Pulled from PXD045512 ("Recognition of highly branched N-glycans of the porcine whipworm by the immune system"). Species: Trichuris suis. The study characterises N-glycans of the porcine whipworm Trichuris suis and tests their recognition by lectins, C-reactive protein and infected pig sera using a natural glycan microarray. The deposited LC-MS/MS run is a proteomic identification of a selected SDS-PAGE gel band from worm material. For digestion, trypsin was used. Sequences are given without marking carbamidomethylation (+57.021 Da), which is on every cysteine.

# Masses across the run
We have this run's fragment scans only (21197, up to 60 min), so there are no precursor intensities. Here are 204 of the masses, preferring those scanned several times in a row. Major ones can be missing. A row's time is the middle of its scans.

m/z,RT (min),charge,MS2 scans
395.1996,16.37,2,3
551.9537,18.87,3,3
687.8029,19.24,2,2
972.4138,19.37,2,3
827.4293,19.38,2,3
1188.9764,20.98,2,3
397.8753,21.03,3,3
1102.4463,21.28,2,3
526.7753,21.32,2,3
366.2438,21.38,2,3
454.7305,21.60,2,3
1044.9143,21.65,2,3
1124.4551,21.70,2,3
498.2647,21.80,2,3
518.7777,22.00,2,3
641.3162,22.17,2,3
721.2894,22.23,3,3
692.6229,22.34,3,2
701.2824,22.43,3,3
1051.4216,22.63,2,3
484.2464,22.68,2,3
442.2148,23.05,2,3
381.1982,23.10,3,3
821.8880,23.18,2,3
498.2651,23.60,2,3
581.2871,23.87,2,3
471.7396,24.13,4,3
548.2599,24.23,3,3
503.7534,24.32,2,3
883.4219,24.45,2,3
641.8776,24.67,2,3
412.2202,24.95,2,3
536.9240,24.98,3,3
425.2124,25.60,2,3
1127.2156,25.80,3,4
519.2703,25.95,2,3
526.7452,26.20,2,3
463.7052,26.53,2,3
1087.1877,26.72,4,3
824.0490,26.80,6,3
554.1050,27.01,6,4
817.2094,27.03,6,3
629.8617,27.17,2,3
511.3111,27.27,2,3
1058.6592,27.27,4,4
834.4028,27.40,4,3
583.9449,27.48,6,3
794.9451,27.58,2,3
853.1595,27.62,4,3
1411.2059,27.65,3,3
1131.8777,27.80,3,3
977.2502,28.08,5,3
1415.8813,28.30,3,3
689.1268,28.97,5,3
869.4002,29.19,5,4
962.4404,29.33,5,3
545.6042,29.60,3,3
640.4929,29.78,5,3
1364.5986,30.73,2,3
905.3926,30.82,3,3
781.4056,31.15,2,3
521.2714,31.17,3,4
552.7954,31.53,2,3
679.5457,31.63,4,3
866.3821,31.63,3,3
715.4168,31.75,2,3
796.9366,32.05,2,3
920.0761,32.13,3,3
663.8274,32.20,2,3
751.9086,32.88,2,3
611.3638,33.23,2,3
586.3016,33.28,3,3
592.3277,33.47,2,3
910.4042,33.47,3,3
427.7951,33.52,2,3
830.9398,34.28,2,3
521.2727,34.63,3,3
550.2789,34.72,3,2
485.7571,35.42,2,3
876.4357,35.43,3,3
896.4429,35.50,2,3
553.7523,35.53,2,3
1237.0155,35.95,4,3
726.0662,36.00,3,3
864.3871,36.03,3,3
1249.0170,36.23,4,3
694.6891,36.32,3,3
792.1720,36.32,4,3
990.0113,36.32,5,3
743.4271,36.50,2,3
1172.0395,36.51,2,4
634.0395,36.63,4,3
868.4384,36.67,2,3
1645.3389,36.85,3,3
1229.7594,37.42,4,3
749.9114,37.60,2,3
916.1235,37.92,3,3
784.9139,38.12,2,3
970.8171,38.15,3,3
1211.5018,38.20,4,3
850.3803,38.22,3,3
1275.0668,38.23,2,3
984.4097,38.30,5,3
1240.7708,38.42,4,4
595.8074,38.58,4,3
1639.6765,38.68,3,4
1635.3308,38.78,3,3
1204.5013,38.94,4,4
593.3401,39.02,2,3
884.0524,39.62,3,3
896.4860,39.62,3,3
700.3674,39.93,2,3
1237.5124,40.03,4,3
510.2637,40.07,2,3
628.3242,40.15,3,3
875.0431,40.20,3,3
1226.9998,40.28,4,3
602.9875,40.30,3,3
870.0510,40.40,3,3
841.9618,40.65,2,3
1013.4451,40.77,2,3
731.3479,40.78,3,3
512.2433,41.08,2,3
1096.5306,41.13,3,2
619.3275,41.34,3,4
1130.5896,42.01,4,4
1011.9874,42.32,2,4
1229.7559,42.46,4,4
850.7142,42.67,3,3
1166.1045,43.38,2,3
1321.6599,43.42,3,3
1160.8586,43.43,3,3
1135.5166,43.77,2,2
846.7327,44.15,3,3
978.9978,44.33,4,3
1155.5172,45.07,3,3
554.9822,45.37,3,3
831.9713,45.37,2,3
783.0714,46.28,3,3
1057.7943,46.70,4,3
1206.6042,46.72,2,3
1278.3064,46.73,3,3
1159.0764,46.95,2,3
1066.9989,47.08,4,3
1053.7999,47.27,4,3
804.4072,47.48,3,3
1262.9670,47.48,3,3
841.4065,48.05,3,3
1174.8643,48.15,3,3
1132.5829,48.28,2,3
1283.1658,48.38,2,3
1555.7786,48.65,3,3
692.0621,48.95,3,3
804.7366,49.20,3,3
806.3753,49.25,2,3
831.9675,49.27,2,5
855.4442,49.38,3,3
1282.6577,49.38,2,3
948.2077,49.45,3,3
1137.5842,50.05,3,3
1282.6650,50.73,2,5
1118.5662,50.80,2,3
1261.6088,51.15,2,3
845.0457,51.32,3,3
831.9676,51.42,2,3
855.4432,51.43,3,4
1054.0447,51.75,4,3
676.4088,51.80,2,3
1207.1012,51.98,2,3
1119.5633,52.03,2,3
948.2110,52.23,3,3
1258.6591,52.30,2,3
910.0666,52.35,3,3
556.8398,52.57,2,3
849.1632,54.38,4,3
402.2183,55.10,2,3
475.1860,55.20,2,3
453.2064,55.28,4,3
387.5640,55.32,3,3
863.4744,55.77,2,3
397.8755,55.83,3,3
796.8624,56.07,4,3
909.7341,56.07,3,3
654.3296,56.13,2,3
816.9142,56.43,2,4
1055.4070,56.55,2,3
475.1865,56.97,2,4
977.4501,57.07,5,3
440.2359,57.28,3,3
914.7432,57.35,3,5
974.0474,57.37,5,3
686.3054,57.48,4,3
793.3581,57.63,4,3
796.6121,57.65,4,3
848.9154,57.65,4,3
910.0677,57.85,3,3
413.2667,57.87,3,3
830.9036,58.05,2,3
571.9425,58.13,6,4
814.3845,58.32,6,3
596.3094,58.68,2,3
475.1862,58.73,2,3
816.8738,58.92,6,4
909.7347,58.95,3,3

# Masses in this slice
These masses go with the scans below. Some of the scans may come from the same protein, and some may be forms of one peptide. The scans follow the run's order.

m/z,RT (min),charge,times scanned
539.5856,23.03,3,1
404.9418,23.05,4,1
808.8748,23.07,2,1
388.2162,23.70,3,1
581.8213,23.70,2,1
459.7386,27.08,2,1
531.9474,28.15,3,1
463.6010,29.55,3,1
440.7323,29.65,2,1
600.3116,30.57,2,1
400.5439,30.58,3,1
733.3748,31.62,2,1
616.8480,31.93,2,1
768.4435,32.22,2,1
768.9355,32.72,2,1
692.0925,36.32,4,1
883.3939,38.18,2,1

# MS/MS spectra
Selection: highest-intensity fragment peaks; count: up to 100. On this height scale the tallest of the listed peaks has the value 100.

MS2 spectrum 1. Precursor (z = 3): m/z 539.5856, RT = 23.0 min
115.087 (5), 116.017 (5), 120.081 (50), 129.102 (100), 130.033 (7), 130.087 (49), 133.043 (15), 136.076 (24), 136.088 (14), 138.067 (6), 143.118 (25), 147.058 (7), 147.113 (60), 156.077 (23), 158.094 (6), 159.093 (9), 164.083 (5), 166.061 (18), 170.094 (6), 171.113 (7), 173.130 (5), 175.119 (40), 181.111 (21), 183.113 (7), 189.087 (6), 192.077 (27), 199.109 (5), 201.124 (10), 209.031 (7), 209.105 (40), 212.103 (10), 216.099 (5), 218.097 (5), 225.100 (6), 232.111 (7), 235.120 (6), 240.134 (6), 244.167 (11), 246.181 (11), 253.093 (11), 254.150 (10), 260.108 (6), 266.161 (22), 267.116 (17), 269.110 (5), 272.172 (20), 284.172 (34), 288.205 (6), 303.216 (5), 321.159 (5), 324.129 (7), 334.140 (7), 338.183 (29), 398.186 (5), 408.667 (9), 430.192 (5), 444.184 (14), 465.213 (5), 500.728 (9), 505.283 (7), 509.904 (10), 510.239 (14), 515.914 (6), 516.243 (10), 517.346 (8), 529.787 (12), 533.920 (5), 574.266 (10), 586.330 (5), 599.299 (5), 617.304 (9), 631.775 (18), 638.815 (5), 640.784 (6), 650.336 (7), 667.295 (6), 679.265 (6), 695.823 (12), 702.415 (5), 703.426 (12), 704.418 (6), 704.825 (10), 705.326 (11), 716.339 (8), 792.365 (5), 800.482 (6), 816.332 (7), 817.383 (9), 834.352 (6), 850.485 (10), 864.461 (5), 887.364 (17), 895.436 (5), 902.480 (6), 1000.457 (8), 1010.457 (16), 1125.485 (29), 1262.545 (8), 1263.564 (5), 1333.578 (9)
Peptide candidates: {"AHDDRYEIFADHK": "98%"}
Ion assignments: 120.081 -> imm(F) | 129.102 -> y1-H2O | 130.087 -> y1-NH3 | 136.076 -> imm(Y) | 147.113 -> y1 | 181.111 -> a2 | 209.105 -> b2 | 266.161 -> y2-H2O | 284.172 -> y2 | 324.129 -> b3 | 334.140 -> internal-FAD | 444.184 -> b7++ | 500.728 -> b8++ | 533.920 -> p-NH3+++ | 574.266 -> b9++ | 599.299 -> y5-H2O | 617.304 -> y5 | 667.295 -> b11++ | 695.823 -> y11-H2O++ | 704.825 -> y11++ | 705.326 -> y11++ 13C | 887.364 -> b7 | 1000.457 -> b8 | 1333.578 -> b11

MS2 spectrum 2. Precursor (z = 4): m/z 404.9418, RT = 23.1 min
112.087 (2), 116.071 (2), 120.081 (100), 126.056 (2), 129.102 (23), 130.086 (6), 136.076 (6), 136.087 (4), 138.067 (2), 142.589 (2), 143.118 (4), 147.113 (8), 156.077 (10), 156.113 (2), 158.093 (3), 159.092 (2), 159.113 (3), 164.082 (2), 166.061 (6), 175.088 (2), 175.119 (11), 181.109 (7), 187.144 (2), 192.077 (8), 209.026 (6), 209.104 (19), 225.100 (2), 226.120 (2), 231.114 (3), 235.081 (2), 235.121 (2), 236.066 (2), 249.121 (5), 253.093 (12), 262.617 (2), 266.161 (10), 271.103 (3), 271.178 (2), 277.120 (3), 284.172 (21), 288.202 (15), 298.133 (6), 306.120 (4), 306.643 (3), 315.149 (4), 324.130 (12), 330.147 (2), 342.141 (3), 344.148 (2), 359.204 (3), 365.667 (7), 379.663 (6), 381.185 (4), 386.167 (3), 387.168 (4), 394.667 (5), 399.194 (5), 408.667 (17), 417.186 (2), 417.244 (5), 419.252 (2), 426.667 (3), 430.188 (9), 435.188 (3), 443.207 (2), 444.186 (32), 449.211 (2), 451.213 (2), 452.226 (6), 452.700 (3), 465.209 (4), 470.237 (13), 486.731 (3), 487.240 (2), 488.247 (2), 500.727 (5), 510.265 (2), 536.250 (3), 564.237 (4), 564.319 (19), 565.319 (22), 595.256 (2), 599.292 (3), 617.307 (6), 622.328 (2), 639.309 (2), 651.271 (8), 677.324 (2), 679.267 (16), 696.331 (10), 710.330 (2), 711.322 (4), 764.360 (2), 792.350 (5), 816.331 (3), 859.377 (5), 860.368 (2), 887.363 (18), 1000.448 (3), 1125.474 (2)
The same neutral mass as scan 1, in a different charge state and at about the same time. Recurring here: that scan's b3, b7, b7++, b8, b8++, y1, y2 and y5.
Peptide candidates: {"AHDDRYEIFADHK": "99%"}
Ion assignments: 112.087 -> imm(R-NH3) | 120.081 -> imm(F) | 129.102 -> y1-H2O | 130.086 -> y1-NH3 | 136.076 -> imm(Y) | 142.589 -> y2++ | 147.113 -> y1 | 181.109 -> a2 | 209.104 -> b2 | 225.100 -> internal-HD-CO | 253.093 -> internal-HD | 266.161 -> y2-H2O | 284.172 -> y2 | 298.133 -> b5++ | 306.120 -> b3-H2O | 324.130 -> b3 | 379.663 -> b6++ | 381.185 -> y3-H2O | 399.194 -> y3 | 444.186 -> b7++ | 449.211 -> internal-RYE | 452.226 -> y4-H2O | 470.237 -> y4 | 500.727 -> b8++ | 564.237 -> internal-DRYE | 595.256 -> b5 | 599.292 -> y5-H2O | 617.307 -> y5 | 764.360 -> y12-H2O++ | 887.363 -> b7 | 1000.448 -> b8

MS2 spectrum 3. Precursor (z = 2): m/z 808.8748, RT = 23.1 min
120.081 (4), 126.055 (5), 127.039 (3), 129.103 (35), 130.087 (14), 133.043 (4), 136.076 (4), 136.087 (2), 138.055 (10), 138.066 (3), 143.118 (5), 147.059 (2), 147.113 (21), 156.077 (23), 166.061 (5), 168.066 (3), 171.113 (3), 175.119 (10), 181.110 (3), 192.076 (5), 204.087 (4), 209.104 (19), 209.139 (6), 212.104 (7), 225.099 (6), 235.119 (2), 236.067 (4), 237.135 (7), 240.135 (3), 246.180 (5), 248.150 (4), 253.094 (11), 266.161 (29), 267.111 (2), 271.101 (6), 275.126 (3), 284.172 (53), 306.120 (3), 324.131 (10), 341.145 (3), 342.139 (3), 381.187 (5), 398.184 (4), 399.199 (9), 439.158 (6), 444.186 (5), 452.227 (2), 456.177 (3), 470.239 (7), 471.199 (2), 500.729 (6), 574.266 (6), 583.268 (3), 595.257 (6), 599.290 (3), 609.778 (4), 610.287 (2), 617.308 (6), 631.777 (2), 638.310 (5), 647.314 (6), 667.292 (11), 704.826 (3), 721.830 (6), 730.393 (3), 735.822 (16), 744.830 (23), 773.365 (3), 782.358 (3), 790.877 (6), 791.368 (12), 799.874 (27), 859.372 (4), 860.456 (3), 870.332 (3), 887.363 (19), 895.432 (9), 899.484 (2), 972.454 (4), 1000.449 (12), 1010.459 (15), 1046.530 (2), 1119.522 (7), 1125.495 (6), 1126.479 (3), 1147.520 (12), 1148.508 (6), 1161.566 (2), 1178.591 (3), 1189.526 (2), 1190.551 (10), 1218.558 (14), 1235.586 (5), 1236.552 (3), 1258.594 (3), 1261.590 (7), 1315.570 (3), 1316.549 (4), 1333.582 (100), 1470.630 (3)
The same neutral mass as scan 1, at another charge and at about the same time. Recurring here: scan 1's b8++, b9++, b11, b11++, y1, y2, y5 and y11++.
Peptide candidates: {"AHDDRYEIFADHK": "99%"}
Ion assignments: 120.081 -> imm(F) | 129.103 -> y1-H2O | 130.087 -> y1-NH3 | 136.076 -> imm(Y) | 147.113 -> y1 | 181.110 -> a2 | 209.104 -> b2 | 225.099 -> internal-HD-CO | 253.094 -> internal-HD | 266.161 -> y2-H2O | 284.172 -> y2 | 306.120 -> b3-H2O | 324.131 -> b3 | 381.187 -> y3-H2O | 399.199 -> y3 | 439.158 -> b4 | 444.186 -> b7++ | 452.227 -> y4-H2O | 470.239 -> y4 | 471.199 -> internal-FADH | 500.729 -> b8++ | 574.266 -> b9++ | 595.257 -> b5 | 599.290 -> y5-H2O | 609.778 -> b10++ | 617.308 -> y5 | 638.310 -> y10-H2O++ | 647.314 -> y10++ | 667.292 -> b11++ | 704.826 -> y11++ | 730.393 -> y6 | 735.822 -> b12++ | 773.365 -> y12++ | 799.874 -> p-H2O++ | 859.372 -> a7 | 870.332 -> b7-NH3 | 887.363 -> b7 | 972.454 -> a8 | 1000.449 -> b8 | 1119.522 -> a9 | 1147.520 -> b9 | 1161.566 -> y9-NH3 | 1178.591 -> y9 | 1218.558 -> b10 | 1315.570 -> b11-H2O | 1316.549 -> b11-NH3 | 1333.582 -> b11 | 1470.630 -> b12

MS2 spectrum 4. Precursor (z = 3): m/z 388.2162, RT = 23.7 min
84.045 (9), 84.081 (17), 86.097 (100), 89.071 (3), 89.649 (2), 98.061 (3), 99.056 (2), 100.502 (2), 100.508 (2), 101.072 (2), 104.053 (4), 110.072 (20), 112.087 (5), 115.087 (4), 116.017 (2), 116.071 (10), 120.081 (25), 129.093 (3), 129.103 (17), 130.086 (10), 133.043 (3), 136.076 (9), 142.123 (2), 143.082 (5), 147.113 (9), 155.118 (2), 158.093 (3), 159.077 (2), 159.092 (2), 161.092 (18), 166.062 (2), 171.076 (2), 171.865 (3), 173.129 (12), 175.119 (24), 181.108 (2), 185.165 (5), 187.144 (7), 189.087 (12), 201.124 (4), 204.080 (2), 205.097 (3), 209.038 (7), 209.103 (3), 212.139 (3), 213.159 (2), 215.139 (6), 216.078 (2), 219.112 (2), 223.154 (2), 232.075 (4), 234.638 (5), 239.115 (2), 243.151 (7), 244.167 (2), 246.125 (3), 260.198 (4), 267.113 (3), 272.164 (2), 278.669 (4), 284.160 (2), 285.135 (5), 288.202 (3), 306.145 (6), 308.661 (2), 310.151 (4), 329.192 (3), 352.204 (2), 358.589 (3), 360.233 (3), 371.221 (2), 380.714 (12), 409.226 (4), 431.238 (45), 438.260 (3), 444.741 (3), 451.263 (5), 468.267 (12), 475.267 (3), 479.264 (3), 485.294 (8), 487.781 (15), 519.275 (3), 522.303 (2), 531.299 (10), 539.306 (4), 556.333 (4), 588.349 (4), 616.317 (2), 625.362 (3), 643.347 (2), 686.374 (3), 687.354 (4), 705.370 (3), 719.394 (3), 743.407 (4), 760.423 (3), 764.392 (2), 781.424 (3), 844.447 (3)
Peptide candidates: {"TSITGFAPGRR": "99%"}
Ion assignments: 86.097 -> imm(L/I) | 112.087 -> imm(R-NH3) | 120.081 -> imm(F) | 158.093 -> y1-NH3 | 159.077 -> internal-TG | 161.092 -> a2 | 171.076 -> b2-H2O | 173.129 -> internal-SI-CO | 175.119 -> y1 | 187.144 -> internal-IT-CO | 189.087 -> b2 | 201.124 -> internal-SI | 205.097 -> internal-GF | 215.139 -> internal-IT | 219.112 -> internal-FA | 234.638 -> y4-NH3++ | 243.151 -> y4++ | 278.669 -> y5++ | 284.160 -> b3-H2O | 306.145 -> internal-TGF | 352.204 -> y6++ | 380.714 -> y7++ | 431.238 -> y8++ | 468.267 -> y4-NH3 | 479.264 -> y9-NH3++ | 485.294 -> y4 | 487.781 -> y9++ | 531.299 -> y10++ | 539.306 -> y5-NH3 | 556.333 -> y5 | 686.374 -> y6-NH3 | 760.423 -> y7 | 844.447 -> y8-NH3

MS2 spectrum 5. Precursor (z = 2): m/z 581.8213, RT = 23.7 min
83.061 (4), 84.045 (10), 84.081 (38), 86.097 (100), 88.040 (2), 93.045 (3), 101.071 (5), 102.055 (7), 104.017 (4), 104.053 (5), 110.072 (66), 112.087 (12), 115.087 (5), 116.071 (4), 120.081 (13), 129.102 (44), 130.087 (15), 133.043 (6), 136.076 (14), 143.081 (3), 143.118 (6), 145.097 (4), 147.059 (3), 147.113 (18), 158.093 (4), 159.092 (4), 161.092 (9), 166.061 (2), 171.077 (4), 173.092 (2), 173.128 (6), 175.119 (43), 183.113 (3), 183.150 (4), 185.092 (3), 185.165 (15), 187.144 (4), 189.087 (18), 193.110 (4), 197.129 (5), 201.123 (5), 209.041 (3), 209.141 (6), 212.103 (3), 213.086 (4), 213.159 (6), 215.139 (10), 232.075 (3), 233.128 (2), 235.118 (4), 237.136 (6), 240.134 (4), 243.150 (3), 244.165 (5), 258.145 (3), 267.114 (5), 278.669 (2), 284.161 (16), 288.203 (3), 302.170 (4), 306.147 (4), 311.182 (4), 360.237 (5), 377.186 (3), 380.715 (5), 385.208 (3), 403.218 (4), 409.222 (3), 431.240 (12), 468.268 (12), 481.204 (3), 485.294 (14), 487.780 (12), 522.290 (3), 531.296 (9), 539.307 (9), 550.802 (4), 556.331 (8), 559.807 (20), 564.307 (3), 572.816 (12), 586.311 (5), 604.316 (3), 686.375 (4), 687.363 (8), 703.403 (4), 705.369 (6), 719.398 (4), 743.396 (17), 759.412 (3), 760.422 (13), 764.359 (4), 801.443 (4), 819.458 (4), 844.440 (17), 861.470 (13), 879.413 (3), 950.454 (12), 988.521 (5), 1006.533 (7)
Same neutral mass as scan 4, in a different charge state and at about the same time. Recurring here: scan 4's y4, y5, y5++, y7, y7++, y8++, y9++ and y10++.
Peptide candidates: {"TSITGFAPGRR": "99%"}
Ion assignments: 86.097 -> imm(L/I) | 112.087 -> imm(R-NH3) | 120.081 -> imm(F) | 158.093 -> y1-NH3 | 161.092 -> a2 | 171.077 -> b2-H2O | 173.128 -> internal-SI-CO | 175.119 -> y1 | 183.113 -> internal-SI-H2O | 187.144 -> internal-IT-CO | 189.087 -> b2 | 197.129 -> internal-IT-H2O | 201.123 -> internal-SI | 215.139 -> internal-IT | 278.669 -> y5++ | 284.161 -> b3-H2O | 302.170 -> b3 | 306.147 -> internal-TGF | 311.182 -> internal-PGR | 380.715 -> y7++ | 385.208 -> b4-H2O | 403.218 -> b4 | 431.240 -> y8++ | 468.268 -> y4-NH3 | 485.294 -> y4 | 487.780 -> y9++ | 522.290 -> y10-H2O++ | 531.296 -> y10++ | 539.307 -> y5-NH3 | 556.331 -> y5 | 572.816 -> p-H2O++ | 686.375 -> y6-NH3 | 703.403 -> y6 | 743.396 -> y7-NH3 | 760.422 -> y7 | 844.440 -> y8-NH3 | 861.470 -> y8 | 988.521 -> b10

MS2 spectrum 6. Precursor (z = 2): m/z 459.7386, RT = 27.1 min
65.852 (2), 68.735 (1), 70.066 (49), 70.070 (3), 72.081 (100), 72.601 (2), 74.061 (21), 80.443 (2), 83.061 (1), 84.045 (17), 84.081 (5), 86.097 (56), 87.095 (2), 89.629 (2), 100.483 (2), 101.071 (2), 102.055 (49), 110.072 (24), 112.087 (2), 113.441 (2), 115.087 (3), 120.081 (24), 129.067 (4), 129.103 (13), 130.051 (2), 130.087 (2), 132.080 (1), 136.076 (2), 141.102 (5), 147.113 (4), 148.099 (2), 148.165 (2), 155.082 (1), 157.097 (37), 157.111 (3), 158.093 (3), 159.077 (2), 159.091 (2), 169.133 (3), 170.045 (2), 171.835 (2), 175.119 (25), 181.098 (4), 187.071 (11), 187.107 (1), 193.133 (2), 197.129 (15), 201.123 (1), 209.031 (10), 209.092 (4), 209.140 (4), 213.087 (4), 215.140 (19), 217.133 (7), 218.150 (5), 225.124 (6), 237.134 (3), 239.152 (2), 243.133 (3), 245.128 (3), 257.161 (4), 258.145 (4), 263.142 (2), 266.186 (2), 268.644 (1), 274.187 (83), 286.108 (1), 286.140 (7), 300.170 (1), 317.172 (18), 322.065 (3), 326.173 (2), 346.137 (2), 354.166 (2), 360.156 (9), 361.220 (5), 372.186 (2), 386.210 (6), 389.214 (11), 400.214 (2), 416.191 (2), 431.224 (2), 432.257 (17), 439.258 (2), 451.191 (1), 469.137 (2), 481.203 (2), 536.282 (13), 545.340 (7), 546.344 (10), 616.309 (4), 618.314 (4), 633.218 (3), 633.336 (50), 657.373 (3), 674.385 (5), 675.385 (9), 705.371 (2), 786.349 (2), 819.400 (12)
Peptide candidates: {"VGEPFDVR": "99%"}
Ion assignments: 70.066 -> imm(P) | 72.081 -> imm(V) | 84.045 -> imm(E-H2O) | 102.055 -> imm(E) | 112.087 -> imm(R-NH3) | 120.081 -> imm(F) | 129.103 -> a2 | 157.097 -> b2 | 158.093 -> y1-NH3 | 159.077 -> internal-GE-CO | 175.119 -> y1 | 187.071 -> internal-GE | 217.133 -> internal-PF-CO | 245.128 -> internal-PF | 257.161 -> y2-NH3 | 258.145 -> a3 | 268.644 -> y4++ | 274.187 -> y2 | 286.140 -> b3 | 317.172 -> y5++ | 360.156 -> internal-PFD | 372.186 -> y3-NH3 | 389.214 -> y3 | 536.282 -> y4 | 616.309 -> y5-NH3 | 633.336 -> y5 | 819.400 -> y7
Probable co-eluting peptide: ELEIASVR, charge 2, m/z 458.76; its peaks: 243.133 -> b2 | 361.220 -> y3 | 432.257 -> y4 | 545.340 -> y5 | 674.385 -> y6

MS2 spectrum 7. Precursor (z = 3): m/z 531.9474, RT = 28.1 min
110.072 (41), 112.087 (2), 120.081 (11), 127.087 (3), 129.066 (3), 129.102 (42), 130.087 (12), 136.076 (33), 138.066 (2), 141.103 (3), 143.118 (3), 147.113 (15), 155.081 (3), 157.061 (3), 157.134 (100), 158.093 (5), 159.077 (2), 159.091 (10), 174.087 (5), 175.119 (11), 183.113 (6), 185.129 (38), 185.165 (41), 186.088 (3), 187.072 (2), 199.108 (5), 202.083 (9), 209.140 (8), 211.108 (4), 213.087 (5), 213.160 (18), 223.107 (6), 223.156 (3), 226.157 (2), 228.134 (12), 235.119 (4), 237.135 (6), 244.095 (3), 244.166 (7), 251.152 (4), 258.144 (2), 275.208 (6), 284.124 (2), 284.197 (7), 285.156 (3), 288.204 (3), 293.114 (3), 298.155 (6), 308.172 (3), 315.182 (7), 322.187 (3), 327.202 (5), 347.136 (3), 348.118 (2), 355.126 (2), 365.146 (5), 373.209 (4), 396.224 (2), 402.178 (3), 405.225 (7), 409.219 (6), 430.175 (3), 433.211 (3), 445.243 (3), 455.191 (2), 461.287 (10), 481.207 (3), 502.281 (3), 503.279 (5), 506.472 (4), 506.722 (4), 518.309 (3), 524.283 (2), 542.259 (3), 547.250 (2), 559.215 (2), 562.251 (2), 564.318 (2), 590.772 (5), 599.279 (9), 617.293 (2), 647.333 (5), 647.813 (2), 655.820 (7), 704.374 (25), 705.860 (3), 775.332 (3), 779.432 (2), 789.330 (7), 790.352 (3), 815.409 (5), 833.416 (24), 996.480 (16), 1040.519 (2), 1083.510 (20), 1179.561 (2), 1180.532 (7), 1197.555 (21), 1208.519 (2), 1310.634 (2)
Peptide candidates: {"AIVLNSYEGGEWKK": "99%"}
Ion assignments: 129.102 -> y1-H2O | 130.087 -> y1-NH3 | 136.076 -> imm(Y) | 147.113 -> y1 | 157.134 -> a2 | 159.077 -> internal-EG-CO | 159.091 -> imm(W) | 174.087 -> internal-NS-CO | 185.129 -> b2 | 185.165 -> internal-IV-CO | 187.072 -> internal-EG | 202.083 -> internal-NS | 213.160 -> internal-IV | 228.134 -> internal-LN | 244.095 -> internal-EGG | 275.208 -> y2 | 284.197 -> b3 | 293.114 -> internal-YE | 315.182 -> internal-WK | 327.202 -> internal-VLN | 347.136 -> internal-NSY-H2O | 365.146 -> internal-NSY | 430.175 -> internal-GGEW | 461.287 -> y3 | 542.259 -> y9++ | 590.772 -> y10-NH3++ | 599.279 -> y10++ | 655.820 -> y11++ | 704.374 -> y6 | 815.409 -> y7-H2O | 833.416 -> y7 | 996.480 -> y8 | 1083.510 -> y9 | 1180.532 -> y10-NH3 | 1197.555 -> y10 | 1310.634 -> y11

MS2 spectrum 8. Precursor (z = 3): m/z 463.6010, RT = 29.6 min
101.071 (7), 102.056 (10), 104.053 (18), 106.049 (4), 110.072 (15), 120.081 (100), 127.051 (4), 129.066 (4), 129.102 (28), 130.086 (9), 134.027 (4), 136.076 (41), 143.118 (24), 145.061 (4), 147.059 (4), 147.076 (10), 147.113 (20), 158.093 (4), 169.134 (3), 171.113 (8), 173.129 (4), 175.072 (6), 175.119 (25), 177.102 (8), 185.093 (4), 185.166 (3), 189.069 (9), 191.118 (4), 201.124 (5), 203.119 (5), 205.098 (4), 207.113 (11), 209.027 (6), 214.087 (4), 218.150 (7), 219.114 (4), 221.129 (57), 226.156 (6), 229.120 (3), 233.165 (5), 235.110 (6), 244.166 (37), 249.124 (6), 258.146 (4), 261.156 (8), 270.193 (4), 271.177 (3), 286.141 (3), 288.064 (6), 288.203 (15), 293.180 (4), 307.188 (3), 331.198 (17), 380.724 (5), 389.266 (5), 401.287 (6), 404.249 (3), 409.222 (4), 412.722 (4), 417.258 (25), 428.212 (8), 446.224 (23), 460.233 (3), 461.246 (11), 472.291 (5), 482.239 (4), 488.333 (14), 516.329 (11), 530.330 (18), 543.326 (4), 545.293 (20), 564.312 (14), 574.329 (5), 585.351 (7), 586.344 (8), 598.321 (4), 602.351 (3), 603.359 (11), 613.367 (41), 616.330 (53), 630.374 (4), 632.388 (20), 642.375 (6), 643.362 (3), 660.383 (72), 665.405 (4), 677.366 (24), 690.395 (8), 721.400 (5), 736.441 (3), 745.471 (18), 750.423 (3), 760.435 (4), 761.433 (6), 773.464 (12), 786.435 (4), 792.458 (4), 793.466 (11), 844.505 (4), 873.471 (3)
Peptide candidates: {"RLFVSGIAVDSPK": "99%"}
Ion assignments: 120.081 -> imm(F) | 127.051 -> internal-SG-H2O | 129.102 -> y1-H2O | 130.086 -> y1-NH3 | 143.118 -> internal-GI-CO | 145.061 -> internal-SG | 147.113 -> y1 | 171.113 -> internal-GI | 185.093 -> internal-SP | 226.156 -> y2-H2O | 244.166 -> y2 | 258.146 -> internal-SGI | 270.193 -> b2 | 286.141 -> internal-AVD | 293.180 -> b5-H2O++ | 331.198 -> y3 | 389.266 -> a3 | 417.258 -> b3 | 428.212 -> y4-H2O | 446.224 -> y4 | 472.291 -> b9++ | 488.333 -> a4 | 516.329 -> b4 | 545.293 -> y5 | 564.312 -> b11-H2O++ | 585.351 -> b5-H2O | 598.321 -> y6-H2O | 603.359 -> b5 | 616.330 -> y6 | 632.388 -> a6 | 642.375 -> b6-H2O | 643.362 -> b6-NH3 | 660.383 -> b6 | 745.471 -> a7 | 773.464 -> b7 | 786.435 -> y8 | 844.505 -> b8 | 873.471 -> y9

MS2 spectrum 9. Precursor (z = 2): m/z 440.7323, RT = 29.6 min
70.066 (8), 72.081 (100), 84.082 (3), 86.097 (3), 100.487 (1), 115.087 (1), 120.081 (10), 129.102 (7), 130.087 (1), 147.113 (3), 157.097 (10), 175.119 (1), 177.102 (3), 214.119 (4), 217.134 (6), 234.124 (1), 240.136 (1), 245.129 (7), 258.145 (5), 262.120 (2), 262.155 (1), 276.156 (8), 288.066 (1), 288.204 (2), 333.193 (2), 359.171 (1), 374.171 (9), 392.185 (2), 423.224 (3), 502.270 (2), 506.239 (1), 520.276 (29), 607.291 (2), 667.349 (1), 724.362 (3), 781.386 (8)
Peptide candidates: {"VGGFPFEK": "99%"}
Ion assignments: 70.066 -> imm(P) | 72.081 -> imm(V) | 84.082 -> imm(K-NH3) | 120.081 -> imm(F) | 129.102 -> a2 | 130.087 -> y1-NH3 | 147.113 -> y1 | 157.097 -> b2 | 214.119 -> b3 | 217.134 -> internal-FP-CO | 245.129 -> internal-FP | 258.145 -> y2-H2O | 262.120 -> internal-GGF | 276.156 -> y2 | 359.171 -> internal-GGFP | 374.171 -> internal-PFE | 423.224 -> y3 | 502.270 -> y4-H2O | 520.276 -> y4 | 667.349 -> y5 | 724.362 -> y6 | 781.386 -> y7

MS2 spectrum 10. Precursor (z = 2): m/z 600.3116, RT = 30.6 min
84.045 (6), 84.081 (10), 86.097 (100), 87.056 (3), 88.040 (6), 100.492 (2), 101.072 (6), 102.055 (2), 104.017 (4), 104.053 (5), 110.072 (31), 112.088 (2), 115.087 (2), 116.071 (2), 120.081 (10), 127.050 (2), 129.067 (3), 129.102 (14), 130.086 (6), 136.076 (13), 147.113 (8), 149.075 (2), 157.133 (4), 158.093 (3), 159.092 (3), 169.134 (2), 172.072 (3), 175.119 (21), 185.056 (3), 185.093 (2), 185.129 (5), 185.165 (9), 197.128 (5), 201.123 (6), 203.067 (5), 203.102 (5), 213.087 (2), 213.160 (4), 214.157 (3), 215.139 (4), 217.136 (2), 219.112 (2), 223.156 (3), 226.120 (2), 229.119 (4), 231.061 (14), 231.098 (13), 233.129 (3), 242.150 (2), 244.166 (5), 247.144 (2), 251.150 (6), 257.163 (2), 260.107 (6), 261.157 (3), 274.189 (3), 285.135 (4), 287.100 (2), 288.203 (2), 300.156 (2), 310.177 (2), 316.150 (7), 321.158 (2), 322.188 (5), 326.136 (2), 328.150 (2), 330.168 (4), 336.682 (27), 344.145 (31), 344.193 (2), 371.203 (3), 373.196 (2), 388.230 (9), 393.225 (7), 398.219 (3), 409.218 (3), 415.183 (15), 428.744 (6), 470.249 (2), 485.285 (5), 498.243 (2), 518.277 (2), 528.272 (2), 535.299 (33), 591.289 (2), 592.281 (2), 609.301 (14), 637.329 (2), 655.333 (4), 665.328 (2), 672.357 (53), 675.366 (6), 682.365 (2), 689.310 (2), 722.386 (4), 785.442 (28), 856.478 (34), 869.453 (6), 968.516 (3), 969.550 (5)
Peptide candidates: {"DDIALHFNVR": "99%"}
Ion assignments: 86.097 -> imm(L/I) | 87.056 -> imm(N) | 88.040 -> a1 | 110.072 -> imm(H) | 112.088 -> imm(R-NH3) | 120.081 -> imm(F) | 157.133 -> internal-IA-CO | 158.093 -> y1-NH3 | 175.119 -> y1 | 185.129 -> internal-IA | 201.123 -> internal-DI-CO | 203.067 -> a2 | 223.156 -> internal-LH-CO | 229.119 -> internal-DI | 231.061 -> b2 | 251.150 -> internal-LH | 257.163 -> y2-NH3 | 274.189 -> y2 | 285.135 -> internal-HF | 300.156 -> internal-DIA | 316.150 -> a3 | 322.188 -> internal-ALH | 326.136 -> b3-H2O | 336.682 -> y5++ | 344.145 -> b3 | 371.203 -> y3-NH3 | 388.230 -> y3 | 393.225 -> y6++ | 398.219 -> internal-LHF | 415.183 -> b4 | 428.744 -> y7++ | 485.285 -> y8++ | 498.243 -> internal-HFNV | 518.277 -> y4-NH3 | 528.272 -> b5 | 535.299 -> y4 | 637.329 -> a6 | 655.333 -> y5-NH3 | 665.328 -> b6 | 672.357 -> y5 | 785.442 -> y6 | 856.478 -> y7

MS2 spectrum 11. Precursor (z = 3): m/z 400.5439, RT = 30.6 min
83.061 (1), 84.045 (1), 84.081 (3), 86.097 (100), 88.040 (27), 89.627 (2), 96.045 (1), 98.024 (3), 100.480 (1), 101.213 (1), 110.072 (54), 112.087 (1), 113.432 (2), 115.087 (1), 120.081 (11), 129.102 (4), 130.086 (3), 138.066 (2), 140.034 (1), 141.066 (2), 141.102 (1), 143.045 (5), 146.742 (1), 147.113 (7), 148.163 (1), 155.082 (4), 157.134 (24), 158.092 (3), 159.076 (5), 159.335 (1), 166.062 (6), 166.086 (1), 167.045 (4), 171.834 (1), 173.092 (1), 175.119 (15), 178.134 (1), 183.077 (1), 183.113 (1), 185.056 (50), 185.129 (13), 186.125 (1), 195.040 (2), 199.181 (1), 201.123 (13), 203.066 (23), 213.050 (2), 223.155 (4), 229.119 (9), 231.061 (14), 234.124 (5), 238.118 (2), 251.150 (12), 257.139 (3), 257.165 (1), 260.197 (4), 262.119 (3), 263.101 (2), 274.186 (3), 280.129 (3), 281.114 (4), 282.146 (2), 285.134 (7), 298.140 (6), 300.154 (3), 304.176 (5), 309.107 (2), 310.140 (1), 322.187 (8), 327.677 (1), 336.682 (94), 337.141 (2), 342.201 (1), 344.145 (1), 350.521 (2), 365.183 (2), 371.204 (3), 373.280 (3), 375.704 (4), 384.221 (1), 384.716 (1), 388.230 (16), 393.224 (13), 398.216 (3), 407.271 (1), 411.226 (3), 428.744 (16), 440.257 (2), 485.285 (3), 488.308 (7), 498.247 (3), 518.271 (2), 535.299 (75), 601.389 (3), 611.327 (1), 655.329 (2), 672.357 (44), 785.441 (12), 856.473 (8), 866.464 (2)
The same neutral mass as scan 10, at another charge and at about the same time. The peaks in common include scan 10's y4, y5, y5++, y6, y6++, y7, y7++ and y8++.
Peptide candidates: {"DDIALHFNVR": "99%"}
Ion assignments: 86.097 -> imm(L/I) | 88.040 -> a1 | 110.072 -> imm(H) | 112.087 -> imm(R-NH3) | 120.081 -> imm(F) | 157.134 -> internal-IA-CO | 158.092 -> y1-NH3 | 175.119 -> y1 | 185.129 -> internal-IA | 201.123 -> internal-DI-CO | 203.066 -> a2 | 213.050 -> b2-H2O | 223.155 -> internal-LH-CO | 229.119 -> internal-DI | 231.061 -> b2 | 234.124 -> internal-FN-CO | 251.150 -> internal-LH | 257.139 -> internal-HF-CO | 262.119 -> internal-FN | 274.186 -> y2 | 285.134 -> internal-HF | 300.154 -> internal-DIA | 322.187 -> internal-ALH | 336.682 -> y5++ | 344.145 -> b3 | 371.204 -> y3-NH3 | 388.230 -> y3 | 393.224 -> y6++ | 398.216 -> internal-LHF | 428.744 -> y7++ | 485.285 -> y8++ | 498.247 -> internal-HFNV | 518.271 -> y4-NH3 | 535.299 -> y4 | 655.329 -> y5-NH3 | 672.357 -> y5 | 785.441 -> y6 | 856.473 -> y7

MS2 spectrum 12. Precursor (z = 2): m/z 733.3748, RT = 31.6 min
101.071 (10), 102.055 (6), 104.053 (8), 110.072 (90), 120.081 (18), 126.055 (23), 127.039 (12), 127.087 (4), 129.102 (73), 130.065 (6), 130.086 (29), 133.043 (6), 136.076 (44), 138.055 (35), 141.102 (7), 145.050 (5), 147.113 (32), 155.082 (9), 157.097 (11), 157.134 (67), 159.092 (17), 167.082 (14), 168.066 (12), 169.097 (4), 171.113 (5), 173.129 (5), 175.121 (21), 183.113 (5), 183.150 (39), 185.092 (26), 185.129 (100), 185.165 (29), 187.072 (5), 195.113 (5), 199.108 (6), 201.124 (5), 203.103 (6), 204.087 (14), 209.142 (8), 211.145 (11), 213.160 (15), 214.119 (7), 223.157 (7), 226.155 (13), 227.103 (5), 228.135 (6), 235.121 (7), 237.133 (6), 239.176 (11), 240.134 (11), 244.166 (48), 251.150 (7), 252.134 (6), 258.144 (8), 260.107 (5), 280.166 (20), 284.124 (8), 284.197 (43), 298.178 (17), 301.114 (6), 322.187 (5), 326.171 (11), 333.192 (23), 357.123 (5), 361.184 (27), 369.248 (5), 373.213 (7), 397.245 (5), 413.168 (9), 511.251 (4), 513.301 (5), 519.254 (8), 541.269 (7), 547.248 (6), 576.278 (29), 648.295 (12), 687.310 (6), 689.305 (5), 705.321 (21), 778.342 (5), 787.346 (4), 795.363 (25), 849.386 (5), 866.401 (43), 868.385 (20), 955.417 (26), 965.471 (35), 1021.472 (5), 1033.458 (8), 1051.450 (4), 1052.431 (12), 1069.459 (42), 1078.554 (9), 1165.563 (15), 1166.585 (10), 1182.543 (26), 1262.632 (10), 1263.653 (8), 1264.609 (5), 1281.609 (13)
Compared with scan 7, this peptide measures about 128.09 Da lighter. The peaks in common include that scan's b2, b3 and y1. Moved by the same mass: scan 7's y3 to 333.192 (y2 here), y6 to 576.278 (y5 here), y7 to 705.321 (y6 here), y8 to 868.385 (y7 here), y9 to 955.417 (y8 here).
Peptide candidates: {"AIVLNSYEGGEWK": "90%"}
Ion assignments: 102.055 -> imm(E) | 129.102 -> y1-H2O | 130.086 -> y1-NH3 | 136.076 -> imm(Y) | 147.113 -> y1 | 157.134 -> a2 | 159.092 -> imm(W) | 185.129 -> b2 | 284.197 -> b3 | 333.192 -> y2 | 519.254 -> y4 | 576.278 -> y5 | 687.310 -> y6-H2O | 705.321 -> y6 | 868.385 -> y7 | 955.417 -> y8 | 1051.450 -> y9-H2O | 1052.431 -> y9-NH3 | 1069.459 -> y9 | 1182.543 -> y10 | 1281.609 -> y11

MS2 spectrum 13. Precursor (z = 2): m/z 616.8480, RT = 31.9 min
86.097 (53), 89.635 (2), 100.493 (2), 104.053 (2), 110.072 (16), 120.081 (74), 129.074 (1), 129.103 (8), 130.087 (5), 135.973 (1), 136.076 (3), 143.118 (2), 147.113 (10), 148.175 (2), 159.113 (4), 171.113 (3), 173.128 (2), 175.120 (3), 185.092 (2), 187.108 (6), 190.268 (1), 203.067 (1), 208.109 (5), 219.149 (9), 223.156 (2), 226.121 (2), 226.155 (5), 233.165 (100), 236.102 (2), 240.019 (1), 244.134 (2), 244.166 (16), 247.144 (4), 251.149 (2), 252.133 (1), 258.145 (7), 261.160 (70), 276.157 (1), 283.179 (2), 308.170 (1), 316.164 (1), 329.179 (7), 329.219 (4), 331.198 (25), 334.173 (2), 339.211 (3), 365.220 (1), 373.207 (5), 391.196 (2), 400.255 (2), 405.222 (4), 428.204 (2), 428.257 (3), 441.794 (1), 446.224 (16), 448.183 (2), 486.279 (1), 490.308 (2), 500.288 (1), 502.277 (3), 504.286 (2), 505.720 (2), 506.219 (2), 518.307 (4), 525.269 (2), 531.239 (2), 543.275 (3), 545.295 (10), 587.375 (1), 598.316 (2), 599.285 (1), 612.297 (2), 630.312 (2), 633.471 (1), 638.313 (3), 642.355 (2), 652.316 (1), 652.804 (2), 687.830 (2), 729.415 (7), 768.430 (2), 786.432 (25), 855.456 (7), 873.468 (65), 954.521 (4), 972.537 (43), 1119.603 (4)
Relative to scan 8, the neutral mass is about 156.10 Da lighter. Recurring here: that scan's y1, y2, y3, y4, y5, y8 and y9. Moved by the same mass: scan 8's b3 to 261.160 (b2 here), b6 to 504.286 (b5 here).
Peptide candidates: {"LFVSGIAVDSPK": "99%"}
Ion assignments: 86.097 -> imm(L/I) | 120.081 -> imm(F) | 129.103 -> y1-H2O | 130.087 -> y1-NH3 | 143.118 -> internal-GI-CO | 147.113 -> y1 | 159.113 -> internal-VS-CO | 171.113 -> internal-GI | 185.092 -> internal-SP | 187.108 -> internal-VS | 203.067 -> internal-DS | 219.149 -> internal-FV-CO | 226.155 -> y2-H2O | 233.165 -> a2 | 244.166 -> y2 | 247.144 -> internal-FV | 258.145 -> internal-SGI | 261.160 -> b2 | 329.179 -> internal-SGIA | 331.198 -> y3 | 391.196 -> internal-FVSG | 446.224 -> y4 | 504.286 -> b5 | 545.295 -> y5 | 598.316 -> y6-H2O | 729.415 -> y7 | 768.430 -> y8-H2O | 786.432 -> y8 | 855.456 -> y9-H2O | 873.468 -> y9 | 954.521 -> y10-H2O | 972.537 -> y10 | 1119.603 -> y11

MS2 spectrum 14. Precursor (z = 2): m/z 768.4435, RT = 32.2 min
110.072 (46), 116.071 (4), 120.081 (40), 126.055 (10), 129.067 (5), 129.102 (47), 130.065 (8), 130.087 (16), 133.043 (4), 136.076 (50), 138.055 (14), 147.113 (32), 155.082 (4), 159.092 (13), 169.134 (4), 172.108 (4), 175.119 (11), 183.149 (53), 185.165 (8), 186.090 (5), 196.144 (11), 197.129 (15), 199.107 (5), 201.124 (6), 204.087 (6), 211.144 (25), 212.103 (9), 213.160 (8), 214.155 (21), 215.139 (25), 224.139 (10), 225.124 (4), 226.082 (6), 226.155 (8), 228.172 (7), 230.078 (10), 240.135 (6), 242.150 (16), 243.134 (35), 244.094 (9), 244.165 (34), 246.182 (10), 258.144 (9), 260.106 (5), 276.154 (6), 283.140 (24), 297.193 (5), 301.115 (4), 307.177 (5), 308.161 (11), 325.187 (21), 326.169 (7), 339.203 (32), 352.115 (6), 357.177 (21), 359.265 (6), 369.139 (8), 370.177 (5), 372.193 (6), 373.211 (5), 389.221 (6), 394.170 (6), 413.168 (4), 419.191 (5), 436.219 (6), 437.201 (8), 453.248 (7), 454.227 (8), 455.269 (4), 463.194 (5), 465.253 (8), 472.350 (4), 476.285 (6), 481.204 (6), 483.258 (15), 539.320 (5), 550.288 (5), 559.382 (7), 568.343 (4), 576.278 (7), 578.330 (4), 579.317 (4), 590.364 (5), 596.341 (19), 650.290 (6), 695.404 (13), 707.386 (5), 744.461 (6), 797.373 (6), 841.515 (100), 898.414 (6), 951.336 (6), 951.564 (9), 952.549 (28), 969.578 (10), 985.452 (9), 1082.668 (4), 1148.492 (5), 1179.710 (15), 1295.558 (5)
Peptide candidates: {"LENPIQPGQSLIVK": "99%"}
Ion assignments: 129.102 -> y1-H2O | 130.087 -> y1-NH3 | 147.113 -> y1 | 215.139 -> a2 | 225.124 -> b2-H2O | 228.172 -> y2-H2O | 243.134 -> b2 | 246.182 -> y2 | 283.140 -> internal-QPG | 325.187 -> internal-NPI | 339.203 -> internal-PIQ | 357.177 -> b3 | 359.265 -> y3 | 436.219 -> b4-H2O | 437.201 -> b4-NH3 | 453.248 -> internal-NPIQ | 454.227 -> b4 | 472.350 -> y4 | 476.285 -> y9-H2O++ | 483.258 -> internal-PGQSL | 550.288 -> b5-NH3 | 559.382 -> y5 | 590.364 -> y11++ | 596.341 -> internal-PGQSLI | 744.461 -> y7 | 841.515 -> y8 | 951.564 -> y9-H2O | 952.549 -> y9-NH3 | 969.578 -> y9 | 1082.668 -> y10 | 1179.710 -> y11

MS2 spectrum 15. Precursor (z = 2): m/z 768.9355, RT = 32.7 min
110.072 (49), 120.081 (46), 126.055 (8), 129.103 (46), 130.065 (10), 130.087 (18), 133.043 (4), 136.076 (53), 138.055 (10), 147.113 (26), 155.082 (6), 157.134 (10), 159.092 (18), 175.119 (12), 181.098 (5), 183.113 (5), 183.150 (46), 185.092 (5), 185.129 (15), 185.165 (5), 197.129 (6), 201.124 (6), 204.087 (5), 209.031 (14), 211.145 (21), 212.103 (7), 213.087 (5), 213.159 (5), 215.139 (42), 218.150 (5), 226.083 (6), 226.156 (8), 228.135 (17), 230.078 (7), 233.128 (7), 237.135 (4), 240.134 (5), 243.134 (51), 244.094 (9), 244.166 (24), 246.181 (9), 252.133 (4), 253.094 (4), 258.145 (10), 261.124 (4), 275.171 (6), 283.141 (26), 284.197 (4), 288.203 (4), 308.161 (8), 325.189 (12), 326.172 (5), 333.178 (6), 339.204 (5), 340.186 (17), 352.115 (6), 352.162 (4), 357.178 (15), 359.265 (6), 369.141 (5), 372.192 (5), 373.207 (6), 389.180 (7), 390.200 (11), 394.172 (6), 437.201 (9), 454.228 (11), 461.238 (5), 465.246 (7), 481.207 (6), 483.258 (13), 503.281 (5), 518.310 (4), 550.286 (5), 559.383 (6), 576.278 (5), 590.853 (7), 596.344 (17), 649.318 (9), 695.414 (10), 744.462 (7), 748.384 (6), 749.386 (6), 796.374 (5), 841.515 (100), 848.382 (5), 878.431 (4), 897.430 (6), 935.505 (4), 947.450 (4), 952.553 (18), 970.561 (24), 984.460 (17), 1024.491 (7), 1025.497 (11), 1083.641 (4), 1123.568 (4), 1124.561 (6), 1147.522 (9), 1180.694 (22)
Compared with scan 14, the neutral mass is about 0.98 Da heavier. Shared peaks include scan 14's b3, b4, y1, y2, y3, y5, y7 and y8. Moved by the same mass, divided by the ion's charge: that scan's y9 to 970.561, y10 to 1083.641, y11 to 1180.694, y11++ to 590.853.
Peptide candidates: {"LENPIQ[Deamidated]PGQSLIVK": "99%"}
Ion assignments: 129.103 -> y1-H2O | 130.087 -> y1-NH3 | 147.113 -> y1 | 215.139 -> a2 | 243.134 -> b2 | 246.181 -> y2 | 283.141 -> internal-PGQ | 325.189 -> internal-NPI | 340.186 -> internal-PIQ[Deamidated] | 357.178 -> b3 | 359.265 -> y3 | 437.201 -> b4-NH3 | 454.228 -> b4 | 483.258 -> internal-PGQSL | 550.286 -> b5-NH3 | 559.383 -> y5 | 590.853 -> y11++ | 596.344 -> internal-PGQSLI | 744.462 -> y7 | 841.515 -> y8 | 952.553 -> y9-H2O | 970.561 -> y9 | 1083.641 -> y10 | 1180.694 -> y11

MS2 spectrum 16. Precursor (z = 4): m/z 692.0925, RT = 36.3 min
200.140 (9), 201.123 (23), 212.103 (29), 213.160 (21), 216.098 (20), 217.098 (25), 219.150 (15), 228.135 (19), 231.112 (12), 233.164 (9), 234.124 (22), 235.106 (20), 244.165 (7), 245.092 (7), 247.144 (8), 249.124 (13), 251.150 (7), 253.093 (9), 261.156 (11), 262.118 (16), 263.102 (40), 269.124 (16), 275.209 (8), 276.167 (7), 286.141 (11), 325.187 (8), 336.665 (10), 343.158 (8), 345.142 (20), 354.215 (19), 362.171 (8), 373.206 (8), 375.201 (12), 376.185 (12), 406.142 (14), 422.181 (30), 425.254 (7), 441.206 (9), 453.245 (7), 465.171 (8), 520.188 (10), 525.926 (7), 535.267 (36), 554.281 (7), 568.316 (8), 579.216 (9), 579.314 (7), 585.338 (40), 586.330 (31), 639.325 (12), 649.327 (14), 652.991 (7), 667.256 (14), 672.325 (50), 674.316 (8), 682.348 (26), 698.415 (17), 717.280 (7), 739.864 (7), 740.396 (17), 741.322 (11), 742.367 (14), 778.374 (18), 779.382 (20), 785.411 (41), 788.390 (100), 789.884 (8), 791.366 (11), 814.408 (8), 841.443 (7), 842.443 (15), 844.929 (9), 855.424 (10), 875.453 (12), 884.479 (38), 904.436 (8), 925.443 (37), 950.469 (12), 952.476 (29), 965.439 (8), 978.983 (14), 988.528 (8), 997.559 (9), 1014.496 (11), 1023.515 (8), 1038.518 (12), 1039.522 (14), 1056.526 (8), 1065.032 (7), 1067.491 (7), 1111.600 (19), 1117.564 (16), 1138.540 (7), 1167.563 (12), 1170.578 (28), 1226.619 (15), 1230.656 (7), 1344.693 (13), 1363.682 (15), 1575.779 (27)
Peptide candidates: {"FDINFTAGPNIPDHDNIVLHLSCR": "99%"}
Ion assignments: 235.106 -> a2 | 245.092 -> b2-H2O | 263.102 -> b2 | 269.124 -> internal-GPN | 325.187 -> internal-PNI | 336.665 -> y5++ | 375.201 -> internal-INF | 376.185 -> b3 | 422.181 -> y3 | 465.171 -> internal-PDHD | 525.926 -> y13+++ | 535.267 -> y4 | 579.216 -> internal-PDHDN | 652.991 -> y17+++ | 672.325 -> y5 | 682.348 -> y11++ | 739.864 -> y12++ | 779.382 -> y13-H2O++ | 785.411 -> y6 | 788.390 -> y13++ | 791.366 -> b7-H2O | 844.929 -> y14++ | 884.479 -> y7 | 950.469 -> y16++ | 978.983 -> y17++ | 997.559 -> y8 | 1014.496 -> y18++ | 1038.518 -> b19-H2O++ | 1056.526 -> y19-NH3++ | 1065.032 -> y19++ | 1111.600 -> y9 | 1226.619 -> y10 | 1363.682 -> y11 | 1575.779 -> y13

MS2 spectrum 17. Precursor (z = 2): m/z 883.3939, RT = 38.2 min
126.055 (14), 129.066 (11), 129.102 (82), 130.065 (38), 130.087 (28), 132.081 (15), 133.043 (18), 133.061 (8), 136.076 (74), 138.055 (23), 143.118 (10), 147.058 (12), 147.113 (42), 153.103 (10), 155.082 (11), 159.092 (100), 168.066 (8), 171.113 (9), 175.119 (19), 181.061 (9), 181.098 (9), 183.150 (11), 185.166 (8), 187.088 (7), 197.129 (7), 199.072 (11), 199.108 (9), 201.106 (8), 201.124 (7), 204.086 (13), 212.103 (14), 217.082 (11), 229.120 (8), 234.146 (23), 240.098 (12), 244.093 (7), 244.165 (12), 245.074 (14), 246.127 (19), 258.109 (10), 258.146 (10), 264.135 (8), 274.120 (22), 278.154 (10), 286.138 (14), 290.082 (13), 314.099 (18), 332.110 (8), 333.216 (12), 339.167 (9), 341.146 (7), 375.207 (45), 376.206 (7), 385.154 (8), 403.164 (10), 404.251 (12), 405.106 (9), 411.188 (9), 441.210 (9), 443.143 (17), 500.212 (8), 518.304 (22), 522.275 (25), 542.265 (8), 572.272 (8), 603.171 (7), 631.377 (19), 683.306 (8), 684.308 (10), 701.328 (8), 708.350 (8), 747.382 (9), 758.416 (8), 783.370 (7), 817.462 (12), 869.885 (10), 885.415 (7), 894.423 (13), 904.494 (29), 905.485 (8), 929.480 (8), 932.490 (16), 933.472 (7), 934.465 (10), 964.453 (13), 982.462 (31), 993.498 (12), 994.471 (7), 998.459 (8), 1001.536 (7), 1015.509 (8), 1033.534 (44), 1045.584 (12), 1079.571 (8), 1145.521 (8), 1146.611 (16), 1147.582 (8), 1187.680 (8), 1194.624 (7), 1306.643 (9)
Peptide candidates: unassigned

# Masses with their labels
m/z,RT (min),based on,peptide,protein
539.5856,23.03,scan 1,AHDDRYEIFADHK,Galectin (A0A085M8P9)
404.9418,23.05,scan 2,AHDDRYEIFADHK,Galectin (A0A085M8P9)
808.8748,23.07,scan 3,AHDDRYEIFADHK,Galectin (A0A085M8P9)
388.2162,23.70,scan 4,TSITGFAPGRR,Galectin (A0A085M8P9)
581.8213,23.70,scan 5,TSITGFAPGRR,Galectin (A0A085M8P9)
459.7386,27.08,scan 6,VGEPFDVR,Galectin (A0A085M8P9)
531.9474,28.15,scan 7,AIVLNSYEGGEWKK,Galectin (A0A085M8P9)
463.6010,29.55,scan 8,RLFVSGIAVDSPK,Galectin (A0A085M8P9)
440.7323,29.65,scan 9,VGGFPFEK,Galectin (A0A085M8P9)
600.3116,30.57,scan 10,DDIALHFNVR,Galectin (A0A085M8P9)
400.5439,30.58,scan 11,DDIALHFNVR,Galectin (A0A085M8P9)
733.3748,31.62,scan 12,AIVLNSYEGGEWK,Galectin (A0A085M8P9)
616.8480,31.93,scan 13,LFVSGIAVDSPK,Galectin (A0A085M8P9)
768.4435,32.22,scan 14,LENPIQPGQSLIVK,Galectin (A0A085M8P9)
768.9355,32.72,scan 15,LENPIQ[Deamidated]PGQSLIVK,Galectin (A0A085M8P9)
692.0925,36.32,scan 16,FDINFTAGPNIPDHDNIVLHLSCR,Galectin (A0A085M8P9)
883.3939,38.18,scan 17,unknown,-

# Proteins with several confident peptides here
- Scans 1, 2, 3, 4, 5, 6, 7, 8, 9, 10, 11, 12, 13, 14, 15 and 16: 11 peptides of Galectin (M513_05511, A0A085M8P9). These scans cover residues 13-26, 34-57, 62-75, 85-92, 95-107, 148-170, 180-189 and 211-218 of its 271 residues.